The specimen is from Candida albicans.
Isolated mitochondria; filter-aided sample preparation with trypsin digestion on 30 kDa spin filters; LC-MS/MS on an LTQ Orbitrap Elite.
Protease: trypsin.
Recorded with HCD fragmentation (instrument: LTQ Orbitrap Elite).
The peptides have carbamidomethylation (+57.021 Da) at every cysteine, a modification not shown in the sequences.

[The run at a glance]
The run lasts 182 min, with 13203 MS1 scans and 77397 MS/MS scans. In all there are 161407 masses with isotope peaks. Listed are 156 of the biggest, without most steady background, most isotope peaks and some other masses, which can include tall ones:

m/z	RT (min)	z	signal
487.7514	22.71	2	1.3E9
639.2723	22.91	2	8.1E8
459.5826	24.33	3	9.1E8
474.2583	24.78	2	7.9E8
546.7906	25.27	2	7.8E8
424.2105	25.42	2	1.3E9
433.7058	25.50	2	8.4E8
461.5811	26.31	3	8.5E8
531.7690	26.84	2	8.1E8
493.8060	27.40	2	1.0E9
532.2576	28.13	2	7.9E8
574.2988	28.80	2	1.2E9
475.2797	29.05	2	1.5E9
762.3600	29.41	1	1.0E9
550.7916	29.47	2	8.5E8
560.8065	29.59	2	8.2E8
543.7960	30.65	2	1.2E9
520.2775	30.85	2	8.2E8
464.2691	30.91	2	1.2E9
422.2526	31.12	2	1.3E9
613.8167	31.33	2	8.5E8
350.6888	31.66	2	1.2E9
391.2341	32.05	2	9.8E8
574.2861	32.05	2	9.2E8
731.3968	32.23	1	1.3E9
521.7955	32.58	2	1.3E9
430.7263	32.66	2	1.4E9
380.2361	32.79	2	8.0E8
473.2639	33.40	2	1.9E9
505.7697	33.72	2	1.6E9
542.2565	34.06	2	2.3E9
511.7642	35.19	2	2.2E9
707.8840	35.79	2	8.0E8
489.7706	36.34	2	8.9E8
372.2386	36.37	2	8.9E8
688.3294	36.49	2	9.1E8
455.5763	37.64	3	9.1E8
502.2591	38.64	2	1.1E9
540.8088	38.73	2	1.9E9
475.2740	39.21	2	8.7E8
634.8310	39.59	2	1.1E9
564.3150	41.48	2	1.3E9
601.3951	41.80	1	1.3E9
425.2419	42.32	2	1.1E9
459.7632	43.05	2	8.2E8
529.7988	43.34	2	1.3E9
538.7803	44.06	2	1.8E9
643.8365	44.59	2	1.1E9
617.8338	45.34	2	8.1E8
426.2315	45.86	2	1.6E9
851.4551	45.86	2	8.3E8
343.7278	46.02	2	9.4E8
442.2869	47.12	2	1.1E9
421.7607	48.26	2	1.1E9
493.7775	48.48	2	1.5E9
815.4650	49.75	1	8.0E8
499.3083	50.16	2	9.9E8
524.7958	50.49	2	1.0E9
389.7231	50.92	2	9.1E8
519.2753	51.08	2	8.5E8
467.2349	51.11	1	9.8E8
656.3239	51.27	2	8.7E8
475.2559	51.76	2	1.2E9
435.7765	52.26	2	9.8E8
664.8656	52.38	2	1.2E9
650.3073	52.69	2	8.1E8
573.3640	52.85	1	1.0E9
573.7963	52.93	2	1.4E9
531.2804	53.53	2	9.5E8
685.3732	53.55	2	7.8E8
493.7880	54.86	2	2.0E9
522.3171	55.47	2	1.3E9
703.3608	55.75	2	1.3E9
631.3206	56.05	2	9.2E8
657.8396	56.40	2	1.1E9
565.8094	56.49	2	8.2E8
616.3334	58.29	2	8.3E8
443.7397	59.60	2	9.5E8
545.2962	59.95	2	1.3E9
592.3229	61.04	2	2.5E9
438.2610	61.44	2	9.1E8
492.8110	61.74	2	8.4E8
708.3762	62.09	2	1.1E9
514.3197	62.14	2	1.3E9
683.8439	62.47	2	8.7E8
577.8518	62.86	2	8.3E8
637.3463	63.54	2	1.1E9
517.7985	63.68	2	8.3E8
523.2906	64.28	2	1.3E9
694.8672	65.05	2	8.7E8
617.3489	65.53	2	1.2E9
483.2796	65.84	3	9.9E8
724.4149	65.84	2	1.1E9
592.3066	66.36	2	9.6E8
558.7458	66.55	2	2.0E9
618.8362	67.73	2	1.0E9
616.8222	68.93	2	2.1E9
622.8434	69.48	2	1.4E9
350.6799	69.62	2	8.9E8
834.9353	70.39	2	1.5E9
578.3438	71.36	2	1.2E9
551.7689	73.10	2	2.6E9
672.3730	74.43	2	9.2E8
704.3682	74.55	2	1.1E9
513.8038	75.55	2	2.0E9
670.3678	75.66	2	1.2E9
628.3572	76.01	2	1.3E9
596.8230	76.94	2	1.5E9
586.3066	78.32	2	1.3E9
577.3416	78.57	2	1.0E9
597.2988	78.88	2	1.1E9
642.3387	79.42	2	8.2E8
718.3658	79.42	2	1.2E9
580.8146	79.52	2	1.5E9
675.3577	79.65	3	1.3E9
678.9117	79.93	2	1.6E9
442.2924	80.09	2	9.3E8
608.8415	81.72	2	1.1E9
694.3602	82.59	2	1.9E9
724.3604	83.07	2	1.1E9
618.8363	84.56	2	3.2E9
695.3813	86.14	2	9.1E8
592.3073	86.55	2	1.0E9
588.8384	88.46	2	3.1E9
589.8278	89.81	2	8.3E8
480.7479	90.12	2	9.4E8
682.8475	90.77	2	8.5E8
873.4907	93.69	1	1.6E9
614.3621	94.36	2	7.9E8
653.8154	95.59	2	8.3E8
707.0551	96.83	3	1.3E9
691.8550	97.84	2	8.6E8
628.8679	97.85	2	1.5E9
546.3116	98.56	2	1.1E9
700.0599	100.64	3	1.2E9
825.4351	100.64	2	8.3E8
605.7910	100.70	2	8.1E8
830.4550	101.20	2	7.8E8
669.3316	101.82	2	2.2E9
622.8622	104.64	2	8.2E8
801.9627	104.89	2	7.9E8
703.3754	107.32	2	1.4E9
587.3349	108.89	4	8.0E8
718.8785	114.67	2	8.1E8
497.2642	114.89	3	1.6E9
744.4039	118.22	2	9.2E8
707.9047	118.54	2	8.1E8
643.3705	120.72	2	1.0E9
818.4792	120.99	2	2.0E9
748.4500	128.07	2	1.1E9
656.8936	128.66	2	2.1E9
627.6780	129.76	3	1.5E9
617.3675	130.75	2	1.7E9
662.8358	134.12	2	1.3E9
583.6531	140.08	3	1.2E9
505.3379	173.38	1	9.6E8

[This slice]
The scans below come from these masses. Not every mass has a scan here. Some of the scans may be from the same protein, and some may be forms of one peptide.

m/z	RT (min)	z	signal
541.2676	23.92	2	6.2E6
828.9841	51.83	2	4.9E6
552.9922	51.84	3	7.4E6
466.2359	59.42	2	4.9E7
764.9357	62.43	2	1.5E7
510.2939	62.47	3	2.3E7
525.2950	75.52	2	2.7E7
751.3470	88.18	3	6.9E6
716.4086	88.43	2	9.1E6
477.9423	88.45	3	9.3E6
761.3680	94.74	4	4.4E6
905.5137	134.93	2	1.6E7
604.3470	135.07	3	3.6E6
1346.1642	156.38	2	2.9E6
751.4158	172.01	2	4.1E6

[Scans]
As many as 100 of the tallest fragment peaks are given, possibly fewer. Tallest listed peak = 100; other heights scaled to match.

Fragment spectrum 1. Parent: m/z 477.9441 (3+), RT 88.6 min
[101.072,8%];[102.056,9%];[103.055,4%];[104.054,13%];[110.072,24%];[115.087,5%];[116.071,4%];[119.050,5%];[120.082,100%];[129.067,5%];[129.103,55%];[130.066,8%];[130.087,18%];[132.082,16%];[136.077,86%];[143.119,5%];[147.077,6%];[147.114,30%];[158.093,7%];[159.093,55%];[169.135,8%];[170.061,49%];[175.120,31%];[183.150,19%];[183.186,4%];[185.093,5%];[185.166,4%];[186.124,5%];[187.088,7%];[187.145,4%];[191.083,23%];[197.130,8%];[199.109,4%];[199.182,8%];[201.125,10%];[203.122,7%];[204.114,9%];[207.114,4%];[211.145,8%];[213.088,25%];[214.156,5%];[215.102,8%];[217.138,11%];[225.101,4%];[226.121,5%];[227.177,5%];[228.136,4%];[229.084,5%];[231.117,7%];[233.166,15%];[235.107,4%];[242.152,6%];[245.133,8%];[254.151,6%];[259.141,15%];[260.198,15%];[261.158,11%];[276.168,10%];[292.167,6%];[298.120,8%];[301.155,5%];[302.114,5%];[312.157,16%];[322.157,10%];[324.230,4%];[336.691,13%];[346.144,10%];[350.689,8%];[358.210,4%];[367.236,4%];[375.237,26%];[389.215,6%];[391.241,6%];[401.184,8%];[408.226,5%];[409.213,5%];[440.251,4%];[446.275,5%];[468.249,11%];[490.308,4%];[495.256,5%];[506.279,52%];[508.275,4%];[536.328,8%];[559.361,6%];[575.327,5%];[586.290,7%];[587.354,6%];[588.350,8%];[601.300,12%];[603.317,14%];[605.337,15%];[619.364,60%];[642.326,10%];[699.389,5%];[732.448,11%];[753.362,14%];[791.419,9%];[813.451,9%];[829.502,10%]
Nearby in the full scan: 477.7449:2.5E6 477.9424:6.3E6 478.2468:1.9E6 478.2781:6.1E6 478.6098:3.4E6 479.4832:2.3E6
ID: YKPDVPILMVTR
Confidence: confident, 99%
Other contenders: nothing close
From: Pyruvate kinase (CDC19, P46614)
Peak labels:
mz,ion
175.12,y(1)
276.17,y(2)
375.24,y(3)
506.28,y(4)
619.36,y(5)
732.45,y(6)
829.50,y(7)
292.17,b(2)
603.32,b(5)
350.69,b(6)++
813.45,b(7)
158.09,y(1)-NH3
259.14,y(2)-NH3
358.21,y(3)-NH3
245.13,y(4)-NH3++
586.29,b(5)-NH3
312.16,PDV internal
324.23,PIL internal
409.21,PDVP internal
440.25,KPDV internal
104.05,M immonium
136.08,Y immonium
Probable second peptide in the scan: YWDVMIK [z=2] - y(1) 147.11, y(2) 260.20, y(3) 391.24, y(4) 490.31, y(5) 605.34, y(6) 791.42

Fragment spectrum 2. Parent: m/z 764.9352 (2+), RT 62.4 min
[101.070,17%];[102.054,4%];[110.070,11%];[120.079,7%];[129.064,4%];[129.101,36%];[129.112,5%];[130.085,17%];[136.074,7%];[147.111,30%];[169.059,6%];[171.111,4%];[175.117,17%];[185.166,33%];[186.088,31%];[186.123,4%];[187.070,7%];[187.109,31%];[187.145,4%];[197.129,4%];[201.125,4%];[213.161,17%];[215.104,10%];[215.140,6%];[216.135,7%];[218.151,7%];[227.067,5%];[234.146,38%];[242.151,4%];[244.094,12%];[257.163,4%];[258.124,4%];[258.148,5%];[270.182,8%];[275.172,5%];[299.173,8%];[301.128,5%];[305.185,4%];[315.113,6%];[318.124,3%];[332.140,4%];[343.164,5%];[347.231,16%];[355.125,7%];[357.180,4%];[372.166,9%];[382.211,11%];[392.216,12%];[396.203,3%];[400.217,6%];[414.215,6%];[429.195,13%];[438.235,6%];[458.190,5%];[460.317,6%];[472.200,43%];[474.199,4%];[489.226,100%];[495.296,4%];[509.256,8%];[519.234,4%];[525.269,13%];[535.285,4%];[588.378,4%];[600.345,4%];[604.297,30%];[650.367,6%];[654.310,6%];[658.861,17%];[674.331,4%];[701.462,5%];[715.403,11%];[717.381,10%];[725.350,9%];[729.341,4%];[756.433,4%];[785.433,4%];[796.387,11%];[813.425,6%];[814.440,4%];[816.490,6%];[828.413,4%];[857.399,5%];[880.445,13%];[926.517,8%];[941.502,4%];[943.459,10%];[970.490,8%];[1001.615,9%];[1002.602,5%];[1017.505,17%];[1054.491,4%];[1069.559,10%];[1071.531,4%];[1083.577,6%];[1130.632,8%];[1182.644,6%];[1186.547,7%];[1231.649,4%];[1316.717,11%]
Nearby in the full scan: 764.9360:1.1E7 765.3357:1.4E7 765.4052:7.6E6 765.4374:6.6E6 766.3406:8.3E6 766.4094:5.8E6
ID: VLGEEGKDIQIISK
Confidence: confident, 99%
Other contenders: nothing close
From: Pyruvate kinase (CDC19, P46614)
Peak labels:
mz,ion
147.11,y(1)
234.15,y(2)
347.23,y(3)
460.32,y(4)
588.38,y(5)
701.46,y(6)
816.49,y(7)
1001.62,y(9)
1316.72,y(12)
658.86,y(12)++
715.40,y(13)++
213.16,b(2)
270.18,b(3)
828.41,b(8)
941.50,b(9)
1069.56,b(10)
535.29,b(10)++
1182.64,b(11)
130.09,y(1)-NH3
216.14,y(2)-H2O
185.17,a(2)
756.43,precursor-NH3++
357.18,DIQ internal
Probable second peptide in the scan: DVQDQFAAESYQK [z=2] - b(2) 215.10, y(2) 275.17, b(3) 343.16, y(3) 438.24, b(4) 458.19, y(4) 525.27, y(5) 654.31, y(6) 725.35, y(7) 796.39, y(8) 943.46, y(10) 1186.55

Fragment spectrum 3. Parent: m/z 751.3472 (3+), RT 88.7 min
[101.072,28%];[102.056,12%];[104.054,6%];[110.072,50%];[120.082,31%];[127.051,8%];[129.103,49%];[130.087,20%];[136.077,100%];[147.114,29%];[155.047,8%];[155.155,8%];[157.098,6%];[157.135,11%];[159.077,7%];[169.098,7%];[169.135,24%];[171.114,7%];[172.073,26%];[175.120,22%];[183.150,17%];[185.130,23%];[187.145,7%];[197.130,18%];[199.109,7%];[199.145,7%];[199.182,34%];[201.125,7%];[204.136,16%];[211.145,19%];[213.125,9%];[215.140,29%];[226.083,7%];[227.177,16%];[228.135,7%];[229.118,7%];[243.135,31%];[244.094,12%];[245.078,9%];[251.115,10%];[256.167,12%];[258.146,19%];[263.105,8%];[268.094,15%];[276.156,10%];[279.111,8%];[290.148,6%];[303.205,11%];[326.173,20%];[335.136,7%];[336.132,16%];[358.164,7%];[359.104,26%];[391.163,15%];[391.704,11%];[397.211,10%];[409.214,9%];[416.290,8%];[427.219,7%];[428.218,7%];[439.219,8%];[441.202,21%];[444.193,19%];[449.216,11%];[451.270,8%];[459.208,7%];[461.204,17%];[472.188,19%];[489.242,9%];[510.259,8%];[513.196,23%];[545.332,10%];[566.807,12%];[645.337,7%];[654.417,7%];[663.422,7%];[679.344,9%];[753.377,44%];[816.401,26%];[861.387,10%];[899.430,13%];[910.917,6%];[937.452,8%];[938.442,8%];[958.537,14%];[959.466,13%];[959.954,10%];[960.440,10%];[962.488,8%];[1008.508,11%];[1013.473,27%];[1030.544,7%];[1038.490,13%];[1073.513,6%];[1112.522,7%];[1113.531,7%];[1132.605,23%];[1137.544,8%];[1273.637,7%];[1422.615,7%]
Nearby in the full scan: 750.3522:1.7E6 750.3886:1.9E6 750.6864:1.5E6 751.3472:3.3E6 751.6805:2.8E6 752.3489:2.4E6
ID: GNYPVEAVSMMHNTCLTAEK
Confidence: probable, 90%
Other contenders: nothing close
From: Pyruvate kinase (CDC19, P46614)
Peak labels:
mz,ion
147.11,y(1)
276.16,y(2)
1073.51,y(9)
1422.62,y(12)
861.39,y(15)++
910.92,y(16)++
959.47,y(17)++
172.07,b(2)
335.14,b(3)
129.10,y(1)-H2O
130.09,y(1)-NH3
258.15,y(2)-H2O
155.05,b(2)-NH3
899.43,b(9)-H2O
326.17,PVE internal
397.21,PVEA internal
102.06,E immonium
104.05,M immonium
110.07,H immonium
136.08,Y immonium

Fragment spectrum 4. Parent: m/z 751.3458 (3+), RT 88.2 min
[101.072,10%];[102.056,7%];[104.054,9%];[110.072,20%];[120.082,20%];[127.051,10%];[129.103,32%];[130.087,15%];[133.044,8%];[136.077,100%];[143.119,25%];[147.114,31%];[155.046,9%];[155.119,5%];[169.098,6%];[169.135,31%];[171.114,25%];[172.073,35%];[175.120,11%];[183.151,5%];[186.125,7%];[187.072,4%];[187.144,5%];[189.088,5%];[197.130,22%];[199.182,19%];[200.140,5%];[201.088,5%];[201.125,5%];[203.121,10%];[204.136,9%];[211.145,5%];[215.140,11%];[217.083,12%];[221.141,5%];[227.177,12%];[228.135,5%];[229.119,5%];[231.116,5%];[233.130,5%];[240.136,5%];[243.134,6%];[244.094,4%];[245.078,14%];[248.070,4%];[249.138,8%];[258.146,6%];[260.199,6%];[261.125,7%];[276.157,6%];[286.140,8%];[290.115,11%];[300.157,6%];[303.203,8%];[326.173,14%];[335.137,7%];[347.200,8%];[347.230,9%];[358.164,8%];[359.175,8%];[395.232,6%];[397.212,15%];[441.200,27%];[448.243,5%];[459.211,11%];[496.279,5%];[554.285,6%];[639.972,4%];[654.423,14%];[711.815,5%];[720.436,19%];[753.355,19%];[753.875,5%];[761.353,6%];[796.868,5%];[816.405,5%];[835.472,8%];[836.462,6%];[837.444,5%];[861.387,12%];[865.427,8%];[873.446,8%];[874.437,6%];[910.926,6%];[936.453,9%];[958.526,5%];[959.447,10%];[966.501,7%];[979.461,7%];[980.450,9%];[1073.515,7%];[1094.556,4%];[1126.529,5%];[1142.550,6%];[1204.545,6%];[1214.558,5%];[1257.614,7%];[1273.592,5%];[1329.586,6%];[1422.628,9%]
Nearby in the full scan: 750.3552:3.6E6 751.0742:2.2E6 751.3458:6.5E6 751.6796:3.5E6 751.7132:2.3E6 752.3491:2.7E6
Same precursor as scan 3. The peaks in common include that scan's b(3), y(1), y(2), y(9), y(12), y(15)++, y(16)++ and y(17)++.
ID: GNYPVEAVSMMHNTCLTAEK
Confidence: confident, 99%
Other contenders: nothing close
From: Pyruvate kinase (CDC19, P46614)
Peak labels:
mz,ion
147.11,y(1)
276.16,y(2)
347.20,y(3)
448.24,y(4)
936.45,y(8)
1073.52,y(9)
1204.55,y(10)
1422.63,y(12)
711.82,y(12)++
761.35,y(13)++
796.87,y(14)++
861.39,y(15)++
910.93,y(16)++
959.45,y(17)++
639.97,y(17)+++
172.07,b(2)
335.14,b(3)
129.10,y(1)-H2O
130.09,y(1)-NH3
258.15,y(2)-H2O
155.05,b(2)-NH3
300.16,VEA internal
326.17,PVE internal
397.21,PVEA internal
496.28,PVEAV internal
102.06,E immonium
104.05,M immonium
110.07,H immonium
133.04,C(cam) immonium
136.08,Y immonium

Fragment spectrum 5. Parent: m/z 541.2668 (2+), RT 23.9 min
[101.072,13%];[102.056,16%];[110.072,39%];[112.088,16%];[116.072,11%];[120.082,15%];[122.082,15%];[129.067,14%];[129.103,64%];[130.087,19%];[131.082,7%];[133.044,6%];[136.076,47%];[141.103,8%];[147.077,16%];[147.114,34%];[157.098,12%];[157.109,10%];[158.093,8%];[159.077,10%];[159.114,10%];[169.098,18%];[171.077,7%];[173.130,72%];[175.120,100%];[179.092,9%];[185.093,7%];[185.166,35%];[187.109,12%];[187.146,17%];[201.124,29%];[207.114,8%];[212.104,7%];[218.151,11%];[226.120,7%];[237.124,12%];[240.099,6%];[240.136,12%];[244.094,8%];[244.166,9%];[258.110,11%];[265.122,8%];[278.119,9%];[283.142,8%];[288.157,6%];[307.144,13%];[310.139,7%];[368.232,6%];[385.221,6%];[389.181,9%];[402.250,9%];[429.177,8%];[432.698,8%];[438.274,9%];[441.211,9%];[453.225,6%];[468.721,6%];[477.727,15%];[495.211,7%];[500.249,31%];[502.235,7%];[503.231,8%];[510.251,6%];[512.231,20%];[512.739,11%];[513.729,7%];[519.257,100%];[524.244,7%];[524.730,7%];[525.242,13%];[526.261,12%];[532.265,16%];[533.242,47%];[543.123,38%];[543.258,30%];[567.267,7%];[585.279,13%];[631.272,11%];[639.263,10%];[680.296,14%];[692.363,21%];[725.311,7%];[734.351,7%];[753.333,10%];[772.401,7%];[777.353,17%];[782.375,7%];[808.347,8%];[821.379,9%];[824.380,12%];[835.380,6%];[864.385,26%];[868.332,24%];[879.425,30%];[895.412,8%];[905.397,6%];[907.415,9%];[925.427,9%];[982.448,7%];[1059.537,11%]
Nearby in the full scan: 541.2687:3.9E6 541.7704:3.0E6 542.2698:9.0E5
ID: VSAAYEQDAK
Confidence: confident, 99%
Other contenders: nothing close
From: Pyruvate kinase (CDC19, P46614)
Peak labels:
mz,ion
147.11,y(1)
218.15,y(2)
753.33,y(6)
824.38,y(7)
895.41,y(8)
982.45,y(9)
187.11,b(2)
864.39,b(8)
129.10,y(1)-H2O
130.09,y(1)-NH3
201.12,y(2)-NH3
169.10,b(2)-H2O
240.14,b(3)-H2O
159.11,a(2)
532.27,precursor-H2O++
101.07,Q immonium
102.06,E immonium
136.08,Y immonium

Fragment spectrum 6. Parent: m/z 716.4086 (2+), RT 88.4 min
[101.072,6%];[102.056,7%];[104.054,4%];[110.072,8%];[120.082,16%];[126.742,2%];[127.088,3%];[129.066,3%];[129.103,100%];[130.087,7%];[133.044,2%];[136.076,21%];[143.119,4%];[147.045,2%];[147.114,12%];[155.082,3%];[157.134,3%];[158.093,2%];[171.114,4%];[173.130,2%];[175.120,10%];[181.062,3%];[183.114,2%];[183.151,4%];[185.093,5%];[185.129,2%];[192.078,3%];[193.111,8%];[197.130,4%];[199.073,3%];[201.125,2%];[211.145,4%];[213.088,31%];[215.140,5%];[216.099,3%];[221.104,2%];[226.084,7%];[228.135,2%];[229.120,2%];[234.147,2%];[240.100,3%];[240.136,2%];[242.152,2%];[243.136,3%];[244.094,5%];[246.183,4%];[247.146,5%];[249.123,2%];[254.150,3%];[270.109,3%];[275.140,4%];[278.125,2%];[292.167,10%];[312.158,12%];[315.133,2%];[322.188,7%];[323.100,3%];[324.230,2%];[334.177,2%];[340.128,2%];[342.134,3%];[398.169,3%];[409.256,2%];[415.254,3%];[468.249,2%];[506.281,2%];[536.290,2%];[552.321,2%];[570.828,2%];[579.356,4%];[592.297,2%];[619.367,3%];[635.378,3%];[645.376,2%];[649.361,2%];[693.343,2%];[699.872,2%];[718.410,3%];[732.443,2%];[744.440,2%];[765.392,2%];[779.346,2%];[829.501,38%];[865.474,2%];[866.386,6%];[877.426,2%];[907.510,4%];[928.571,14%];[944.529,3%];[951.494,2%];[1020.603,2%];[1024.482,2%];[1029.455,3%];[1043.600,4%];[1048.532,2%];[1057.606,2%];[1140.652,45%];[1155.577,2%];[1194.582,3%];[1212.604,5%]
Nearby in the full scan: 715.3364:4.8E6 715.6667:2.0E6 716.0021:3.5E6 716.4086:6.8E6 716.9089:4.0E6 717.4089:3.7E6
Same neutral mass as scan 1, at another charge and at about the same time. The peaks in common include scan 1's b(2), y(1), y(4), y(5), y(6) and y(7).
ID: YKPDVPILMVTR
Confidence: confident, 99%
Other contenders: nothing close
From: Pyruvate kinase (CDC19, P46614)
Peak labels:
mz,ion
175.12,y(1)
506.28,y(4)
619.37,y(5)
732.44,y(6)
829.50,y(7)
415.25,y(7)++
928.57,y(8)
1043.60,y(9)
1140.65,y(10)
570.83,y(10)++
292.17,b(2)
158.09,y(1)-NH3
275.14,b(2)-NH3
312.16,PDV internal
324.23,PIL internal
635.38,PDVPIL internal
104.05,M immonium
136.08,Y immonium

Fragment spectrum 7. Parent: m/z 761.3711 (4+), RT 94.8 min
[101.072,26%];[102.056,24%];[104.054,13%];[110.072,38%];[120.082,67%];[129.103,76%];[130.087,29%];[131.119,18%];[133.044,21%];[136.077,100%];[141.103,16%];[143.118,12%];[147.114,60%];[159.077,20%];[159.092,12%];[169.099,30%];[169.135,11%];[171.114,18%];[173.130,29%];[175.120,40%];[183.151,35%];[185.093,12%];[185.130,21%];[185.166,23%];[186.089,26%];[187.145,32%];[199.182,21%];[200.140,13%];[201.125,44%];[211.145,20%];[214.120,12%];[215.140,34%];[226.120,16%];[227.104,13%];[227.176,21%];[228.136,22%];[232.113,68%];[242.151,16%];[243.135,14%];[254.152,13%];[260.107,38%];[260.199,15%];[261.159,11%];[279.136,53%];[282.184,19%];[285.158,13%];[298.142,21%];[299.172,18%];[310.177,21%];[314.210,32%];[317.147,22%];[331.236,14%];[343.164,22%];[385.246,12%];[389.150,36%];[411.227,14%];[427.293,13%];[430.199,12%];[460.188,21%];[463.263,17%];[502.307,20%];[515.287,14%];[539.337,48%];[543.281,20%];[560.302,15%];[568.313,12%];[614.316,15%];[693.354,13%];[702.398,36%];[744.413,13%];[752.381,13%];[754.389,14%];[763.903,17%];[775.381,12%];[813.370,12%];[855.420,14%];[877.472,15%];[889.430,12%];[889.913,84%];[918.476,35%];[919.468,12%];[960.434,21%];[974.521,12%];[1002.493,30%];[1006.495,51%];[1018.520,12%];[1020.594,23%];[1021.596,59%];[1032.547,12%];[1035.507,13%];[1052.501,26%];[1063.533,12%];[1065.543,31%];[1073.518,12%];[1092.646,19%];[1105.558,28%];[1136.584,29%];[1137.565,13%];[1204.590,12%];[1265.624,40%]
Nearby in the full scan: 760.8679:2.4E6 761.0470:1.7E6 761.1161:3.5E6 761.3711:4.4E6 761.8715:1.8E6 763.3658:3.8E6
ID: TGTTIGDKDYPIPPNHEMIFTTDDAYK as its M+2 isotope
Confidence: probable, 90%
Other contenders: nothing close
From: Pyruvate kinase (CDC19, P46614)
Peak labels:
mz,ion
147.11,y(1)
310.18,y(2)
813.37,y(7)
960.43,y(8)
1073.52,y(9)
889.91,y(15)++
159.08,b(2)
889.43,b(9)
1052.50,b(10)
129.10,y(1)-H2O
130.09,y(1)-NH3
343.16,b(4)-H2O
102.06,E immonium
104.05,M immonium
110.07,H immonium
120.08,F immonium
136.08,Y immonium

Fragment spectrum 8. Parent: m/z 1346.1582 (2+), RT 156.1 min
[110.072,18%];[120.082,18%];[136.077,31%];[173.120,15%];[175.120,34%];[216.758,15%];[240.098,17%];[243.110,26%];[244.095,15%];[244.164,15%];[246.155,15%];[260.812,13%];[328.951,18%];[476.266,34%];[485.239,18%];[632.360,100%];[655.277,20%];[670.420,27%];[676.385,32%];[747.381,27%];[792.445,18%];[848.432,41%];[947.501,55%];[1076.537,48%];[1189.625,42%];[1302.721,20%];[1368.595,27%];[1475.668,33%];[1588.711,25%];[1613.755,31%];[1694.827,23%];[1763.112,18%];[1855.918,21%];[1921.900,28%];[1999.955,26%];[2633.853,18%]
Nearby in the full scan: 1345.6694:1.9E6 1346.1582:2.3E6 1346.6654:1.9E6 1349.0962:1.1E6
ID: IENQQGVN[Deamidated]NFDEILEVTDGVMVAR
Confidence: possible, 40%
Other contenders: IENQQGVNN[Deamidated]FDEILEVTDGVMVAR (unlikely, 35%); IENQQ[Deamidated]GVNNFDEILEVTDGVMVAR (unlikely, 5%); IENQQGVNNFDEILEVTDGVMVAR as its M+1 isotope (unlikely, 5%); anything else (unlikely, 15%)
From: Pyruvate kinase (CDC19, P46614)
Peak labels, taking the likeliest candidate:
mz,ion
175.12,y(1)
246.16,y(2)
476.27,y(4)
632.36,y(6)
747.38,y(7)
848.43,y(8)
947.50,y(9)
1076.54,y(10)
1189.63,y(11)
1302.72,y(12)
485.24,b(4)
243.11,NQ internal
244.10,EN internal
120.08,F immonium

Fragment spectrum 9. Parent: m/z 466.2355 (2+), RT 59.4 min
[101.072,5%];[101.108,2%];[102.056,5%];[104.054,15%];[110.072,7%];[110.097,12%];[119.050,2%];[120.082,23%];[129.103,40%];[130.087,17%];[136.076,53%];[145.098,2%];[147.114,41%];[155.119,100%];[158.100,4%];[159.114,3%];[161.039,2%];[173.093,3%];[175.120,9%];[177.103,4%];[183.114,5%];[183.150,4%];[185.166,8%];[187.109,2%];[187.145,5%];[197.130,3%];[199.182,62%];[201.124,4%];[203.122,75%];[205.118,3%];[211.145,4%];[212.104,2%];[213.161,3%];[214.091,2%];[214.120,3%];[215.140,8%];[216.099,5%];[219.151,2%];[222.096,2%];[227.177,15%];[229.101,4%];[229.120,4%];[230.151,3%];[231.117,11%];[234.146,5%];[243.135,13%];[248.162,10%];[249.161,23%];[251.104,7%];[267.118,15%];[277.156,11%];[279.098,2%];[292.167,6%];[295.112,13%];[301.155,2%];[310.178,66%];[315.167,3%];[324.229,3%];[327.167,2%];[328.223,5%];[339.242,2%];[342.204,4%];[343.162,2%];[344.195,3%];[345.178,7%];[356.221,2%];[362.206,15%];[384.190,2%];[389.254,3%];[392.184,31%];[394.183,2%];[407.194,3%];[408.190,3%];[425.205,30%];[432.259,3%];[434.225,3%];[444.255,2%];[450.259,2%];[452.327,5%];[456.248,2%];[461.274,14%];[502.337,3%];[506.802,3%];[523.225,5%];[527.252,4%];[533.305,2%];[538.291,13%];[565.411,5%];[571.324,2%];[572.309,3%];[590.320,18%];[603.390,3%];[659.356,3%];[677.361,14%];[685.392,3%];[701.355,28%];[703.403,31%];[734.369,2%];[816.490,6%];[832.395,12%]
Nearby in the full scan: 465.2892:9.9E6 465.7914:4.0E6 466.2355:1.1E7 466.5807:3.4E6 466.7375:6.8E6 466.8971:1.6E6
ID: VMYIDYK
Confidence: confident, 99%
Other contenders: nothing close
From: Pyruvate kinase (CDC19, P46614)
Peak labels:
mz,ion
147.11,y(1)
310.18,y(2)
425.21,y(3)
538.29,y(4)
701.36,y(5)
832.40,y(6)
231.12,b(2)
394.18,b(3)
129.10,y(1)-H2O
130.09,y(1)-NH3
292.17,y(2)-H2O
407.19,y(3)-H2O
408.19,y(6)-NH3++
203.12,a(2)
392.18,YID internal
523.23,MYID internal
101.11,K immonium
104.05,M immonium
136.08,Y immonium
Probable second peptide in the scan: IIIEVNTK [z=2] - b(2) 227.18, y(2) 248.16, y(3) 362.21, y(4) 461.27, y(5) 590.32, y(6) 703.40, y(7) 816.49

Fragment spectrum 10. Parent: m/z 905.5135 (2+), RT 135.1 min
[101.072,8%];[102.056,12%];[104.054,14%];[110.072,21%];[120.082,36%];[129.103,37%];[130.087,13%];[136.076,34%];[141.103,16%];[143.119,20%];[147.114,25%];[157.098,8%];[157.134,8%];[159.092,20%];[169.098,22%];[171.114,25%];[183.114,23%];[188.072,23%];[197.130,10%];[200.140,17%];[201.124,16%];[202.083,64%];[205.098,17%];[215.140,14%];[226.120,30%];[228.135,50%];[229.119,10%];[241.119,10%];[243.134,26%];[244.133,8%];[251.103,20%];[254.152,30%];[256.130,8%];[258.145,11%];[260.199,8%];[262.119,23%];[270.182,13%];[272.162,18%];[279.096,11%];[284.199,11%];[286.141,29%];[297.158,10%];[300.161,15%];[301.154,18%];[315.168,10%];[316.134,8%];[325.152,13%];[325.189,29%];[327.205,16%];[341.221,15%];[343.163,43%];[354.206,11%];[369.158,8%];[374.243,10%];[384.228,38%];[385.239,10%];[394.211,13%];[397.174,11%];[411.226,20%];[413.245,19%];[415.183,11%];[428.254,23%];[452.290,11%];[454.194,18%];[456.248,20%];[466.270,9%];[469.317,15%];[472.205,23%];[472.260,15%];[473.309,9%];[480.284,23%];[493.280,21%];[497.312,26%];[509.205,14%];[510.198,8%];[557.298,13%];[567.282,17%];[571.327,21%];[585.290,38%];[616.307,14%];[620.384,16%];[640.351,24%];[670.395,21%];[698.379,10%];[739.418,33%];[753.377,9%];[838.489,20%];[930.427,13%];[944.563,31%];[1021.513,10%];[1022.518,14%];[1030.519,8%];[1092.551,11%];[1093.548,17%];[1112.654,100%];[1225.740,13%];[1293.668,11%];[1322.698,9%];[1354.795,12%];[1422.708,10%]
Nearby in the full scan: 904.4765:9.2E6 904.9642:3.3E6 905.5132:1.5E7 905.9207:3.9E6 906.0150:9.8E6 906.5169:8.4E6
ID: GDLGIEIPAPQVFVVQK
Confidence: confident, 98%
Other contenders: nothing close
From: Pyruvate kinase (CDC19, P46614)
Peak labels:
mz,ion
147.11,y(1)
374.24,y(3)
473.31,y(4)
620.38,y(5)
944.56,y(8)
1112.65,y(10)
1225.74,y(11)
1354.80,y(12)
286.14,b(3)
343.16,b(4)
456.25,b(5)
585.29,b(6)
698.38,b(7)
129.10,y(1)-H2O
130.09,y(1)-NH3
325.15,b(4)-H2O
567.28,b(6)-H2O
258.15,a(3)
315.17,a(4)
428.25,a(5)
557.30,a(6)
284.20,LGI internal
297.16,APQ internal
325.19,PQV internal
327.21,VVQ internal
394.21,PAPQ internal
411.23,EIPA internal
413.25,LGIE internal
472.26,PQVF internal
493.28,PAPQV internal
571.33,PQVFV internal
640.35,PAPQVF internal
670.40,PQVFVV internal
101.07,Q immonium
102.06,E immonium
120.08,F immonium

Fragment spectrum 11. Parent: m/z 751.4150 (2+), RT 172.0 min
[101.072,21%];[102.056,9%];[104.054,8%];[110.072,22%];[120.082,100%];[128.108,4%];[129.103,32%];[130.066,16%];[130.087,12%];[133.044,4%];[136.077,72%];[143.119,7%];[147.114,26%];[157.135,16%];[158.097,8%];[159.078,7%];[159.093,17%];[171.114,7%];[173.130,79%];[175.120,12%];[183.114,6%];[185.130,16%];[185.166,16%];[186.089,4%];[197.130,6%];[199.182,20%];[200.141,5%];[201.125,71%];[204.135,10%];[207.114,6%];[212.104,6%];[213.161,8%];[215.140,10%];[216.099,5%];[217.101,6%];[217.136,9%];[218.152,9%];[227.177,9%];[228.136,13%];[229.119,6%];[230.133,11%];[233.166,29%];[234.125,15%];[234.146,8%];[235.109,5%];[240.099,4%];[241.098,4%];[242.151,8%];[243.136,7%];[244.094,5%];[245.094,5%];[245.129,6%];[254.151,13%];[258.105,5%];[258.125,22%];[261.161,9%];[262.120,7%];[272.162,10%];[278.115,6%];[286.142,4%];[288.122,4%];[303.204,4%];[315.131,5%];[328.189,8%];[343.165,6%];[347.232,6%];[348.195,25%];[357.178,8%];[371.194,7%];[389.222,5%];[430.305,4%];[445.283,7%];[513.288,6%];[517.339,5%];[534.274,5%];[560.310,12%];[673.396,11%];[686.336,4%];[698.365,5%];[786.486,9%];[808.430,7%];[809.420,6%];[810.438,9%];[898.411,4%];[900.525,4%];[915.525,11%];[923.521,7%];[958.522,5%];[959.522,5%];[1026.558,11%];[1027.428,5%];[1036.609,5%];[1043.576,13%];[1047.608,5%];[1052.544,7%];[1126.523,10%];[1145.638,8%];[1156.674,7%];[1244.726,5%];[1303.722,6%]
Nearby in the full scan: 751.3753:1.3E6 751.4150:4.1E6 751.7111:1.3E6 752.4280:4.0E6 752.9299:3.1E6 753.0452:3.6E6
ID: WAVSEAVELGIISK
Confidence: probable, 90%
Other contenders: nothing close
From: Pyruvate kinase (CDC19, P46614)
Peak labels:
mz,ion
147.11,y(1)
234.15,y(2)
347.23,y(3)
517.34,y(5)
1145.64,y(11)
1244.73,y(12)
258.13,b(2)
129.10,y(1)-H2O
130.09,y(1)-NH3
230.13,a(2)
102.06,E immonium
159.09,W immonium

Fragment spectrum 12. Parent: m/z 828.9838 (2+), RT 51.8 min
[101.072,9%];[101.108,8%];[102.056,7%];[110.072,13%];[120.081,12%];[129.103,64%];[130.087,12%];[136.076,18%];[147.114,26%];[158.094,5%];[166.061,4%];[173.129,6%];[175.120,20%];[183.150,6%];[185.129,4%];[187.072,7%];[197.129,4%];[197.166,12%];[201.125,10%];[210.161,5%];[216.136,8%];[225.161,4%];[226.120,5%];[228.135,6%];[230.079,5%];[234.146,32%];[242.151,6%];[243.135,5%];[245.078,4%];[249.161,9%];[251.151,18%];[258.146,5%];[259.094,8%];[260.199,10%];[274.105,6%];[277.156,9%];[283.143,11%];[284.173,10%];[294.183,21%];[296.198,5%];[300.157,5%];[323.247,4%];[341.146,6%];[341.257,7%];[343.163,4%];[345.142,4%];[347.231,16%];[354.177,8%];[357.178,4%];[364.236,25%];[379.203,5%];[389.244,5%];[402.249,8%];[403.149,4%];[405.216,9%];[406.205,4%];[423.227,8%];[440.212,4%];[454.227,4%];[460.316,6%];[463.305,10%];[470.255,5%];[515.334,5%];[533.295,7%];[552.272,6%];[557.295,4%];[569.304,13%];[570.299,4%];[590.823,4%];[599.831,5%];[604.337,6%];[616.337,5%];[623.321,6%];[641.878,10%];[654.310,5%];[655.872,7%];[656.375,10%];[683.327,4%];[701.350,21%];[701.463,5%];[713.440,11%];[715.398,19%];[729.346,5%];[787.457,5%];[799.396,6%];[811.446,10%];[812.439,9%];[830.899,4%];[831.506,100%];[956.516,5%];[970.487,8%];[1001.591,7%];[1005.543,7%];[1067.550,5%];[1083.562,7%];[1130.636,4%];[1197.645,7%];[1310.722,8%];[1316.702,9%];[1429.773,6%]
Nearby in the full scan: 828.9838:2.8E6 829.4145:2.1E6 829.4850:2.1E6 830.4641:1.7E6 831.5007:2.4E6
Compared with scan 2, the neutral mass is about 128.10 Da heavier. The peaks in common include that scan's y(1), y(2), y(3), y(4), y(6), y(12) and y(13)++. Shifted by that mass: that scan's b(2) to 341.26 (b(3) here), b(8) to 956.52 (b(9) here), b(10) to 1197.65 (b(11) here), b(11) to 1310.72 (b(12) here).
ID: KVLGEEGKDIQIISK
Confidence: confident, 99%
Other contenders: nothing close
From: Pyruvate kinase (CDC19, P46614)
Peak labels:
mz,ion
147.11,y(1)
234.15,y(2)
347.23,y(3)
460.32,y(4)
701.46,y(6)
1001.59,y(9)
1130.64,y(10)
1316.70,y(12)
1429.77,y(13)
715.40,y(13)++
341.26,b(3)
956.52,b(9)
1197.65,b(11)
1310.72,b(12)
655.87,b(12)++
129.10,y(1)-H2O
130.09,y(1)-NH3
216.14,y(2)-H2O
210.16,b(2)-H2O
323.25,b(3)-H2O
590.82,b(11)-NH3++
101.11,a(1)
300.16,LGE internal
357.18,DIQ internal
101.07,Q immonium
102.06,E immonium
656.38,b(12)++ isotope

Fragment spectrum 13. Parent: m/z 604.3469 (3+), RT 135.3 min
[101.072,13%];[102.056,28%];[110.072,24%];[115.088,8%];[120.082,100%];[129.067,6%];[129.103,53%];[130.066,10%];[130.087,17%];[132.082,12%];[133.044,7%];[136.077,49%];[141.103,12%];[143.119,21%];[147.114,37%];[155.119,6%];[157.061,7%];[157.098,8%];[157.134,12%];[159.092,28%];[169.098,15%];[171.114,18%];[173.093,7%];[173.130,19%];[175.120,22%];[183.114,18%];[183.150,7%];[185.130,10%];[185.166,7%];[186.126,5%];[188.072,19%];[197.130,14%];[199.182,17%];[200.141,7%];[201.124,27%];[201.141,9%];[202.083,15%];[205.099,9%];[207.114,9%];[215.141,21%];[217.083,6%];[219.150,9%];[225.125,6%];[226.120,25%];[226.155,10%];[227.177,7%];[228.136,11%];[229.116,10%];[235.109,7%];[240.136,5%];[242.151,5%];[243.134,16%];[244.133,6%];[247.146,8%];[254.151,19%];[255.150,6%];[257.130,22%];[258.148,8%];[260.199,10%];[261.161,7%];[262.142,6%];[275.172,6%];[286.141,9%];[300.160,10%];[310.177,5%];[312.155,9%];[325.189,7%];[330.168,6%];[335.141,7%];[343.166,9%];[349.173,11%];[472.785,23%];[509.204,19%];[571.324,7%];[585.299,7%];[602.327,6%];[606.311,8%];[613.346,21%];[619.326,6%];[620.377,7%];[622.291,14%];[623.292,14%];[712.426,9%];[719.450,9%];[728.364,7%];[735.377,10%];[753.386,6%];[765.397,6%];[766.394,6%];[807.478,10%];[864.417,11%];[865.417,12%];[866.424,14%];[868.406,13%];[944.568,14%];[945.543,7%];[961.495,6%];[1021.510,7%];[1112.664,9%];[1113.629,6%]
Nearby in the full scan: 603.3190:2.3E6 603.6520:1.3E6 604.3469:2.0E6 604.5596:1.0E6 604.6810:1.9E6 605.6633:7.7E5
ID: GDLGIEIPAPQVFVVQK as its M+1 isotope
Confidence: probable, 95%
Other contenders: nothing close
From: Pyruvate kinase (CDC19, P46614)
Peak labels:
mz,ion
147.11,y(1)
275.17,y(2)
620.38,y(5)
719.45,y(6)
944.57,y(8)
472.79,y(8)++
1112.66,y(10)
286.14,b(3)
343.17,b(4)
585.30,b(6)
129.10,y(1)-H2O
130.09,y(1)-NH3
258.15,a(3)
101.07,Q immonium
102.06,E immonium
120.08,F immonium

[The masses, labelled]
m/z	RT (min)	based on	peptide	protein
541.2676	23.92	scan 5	VSAAYEQDAK	CDC19
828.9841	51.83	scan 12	KVLGEEGKDIQIISK	CDC19
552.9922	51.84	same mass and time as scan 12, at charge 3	KVLGEEGKDIQIISK	CDC19
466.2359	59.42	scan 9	VMYIDYK	CDC19
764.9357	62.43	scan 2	VLGEEGKDIQIISK	CDC19
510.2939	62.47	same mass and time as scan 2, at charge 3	VLGEEGKDIQIISK	CDC19
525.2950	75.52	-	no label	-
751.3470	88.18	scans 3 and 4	GNYPVEAVSMMHNTCLTAEK	CDC19
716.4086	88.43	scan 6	YKPDVPILMVTR	CDC19
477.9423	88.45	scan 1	YKPDVPILMVTR	CDC19
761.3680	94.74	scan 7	TGTTIGDKDYPIPPNHEMIFTTDDAYK as its M+2 isotope	CDC19
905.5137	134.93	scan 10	GDLGIEIPAPQVFVVQK	CDC19
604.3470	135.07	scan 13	GDLGIEIPAPQVFVVQK as its M+1 isotope	CDC19
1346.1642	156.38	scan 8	IENQQGVN[Deamidated]NFDEILEVTDGVMVAR (uncertain)	CDC19
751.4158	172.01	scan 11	WAVSEAVELGIISK	CDC19

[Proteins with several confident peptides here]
- Scans 1, 2, 3, 4, 5, 6, 7, 8, 9, 10, 11, 12 and 13: 10 peptides of Pyruvate kinase (CDC19, P46614). These scans cover residues 96-122, 129-135, 230-285, 342-361, 391-400, 418-429 and 466-479 of its 504 residues.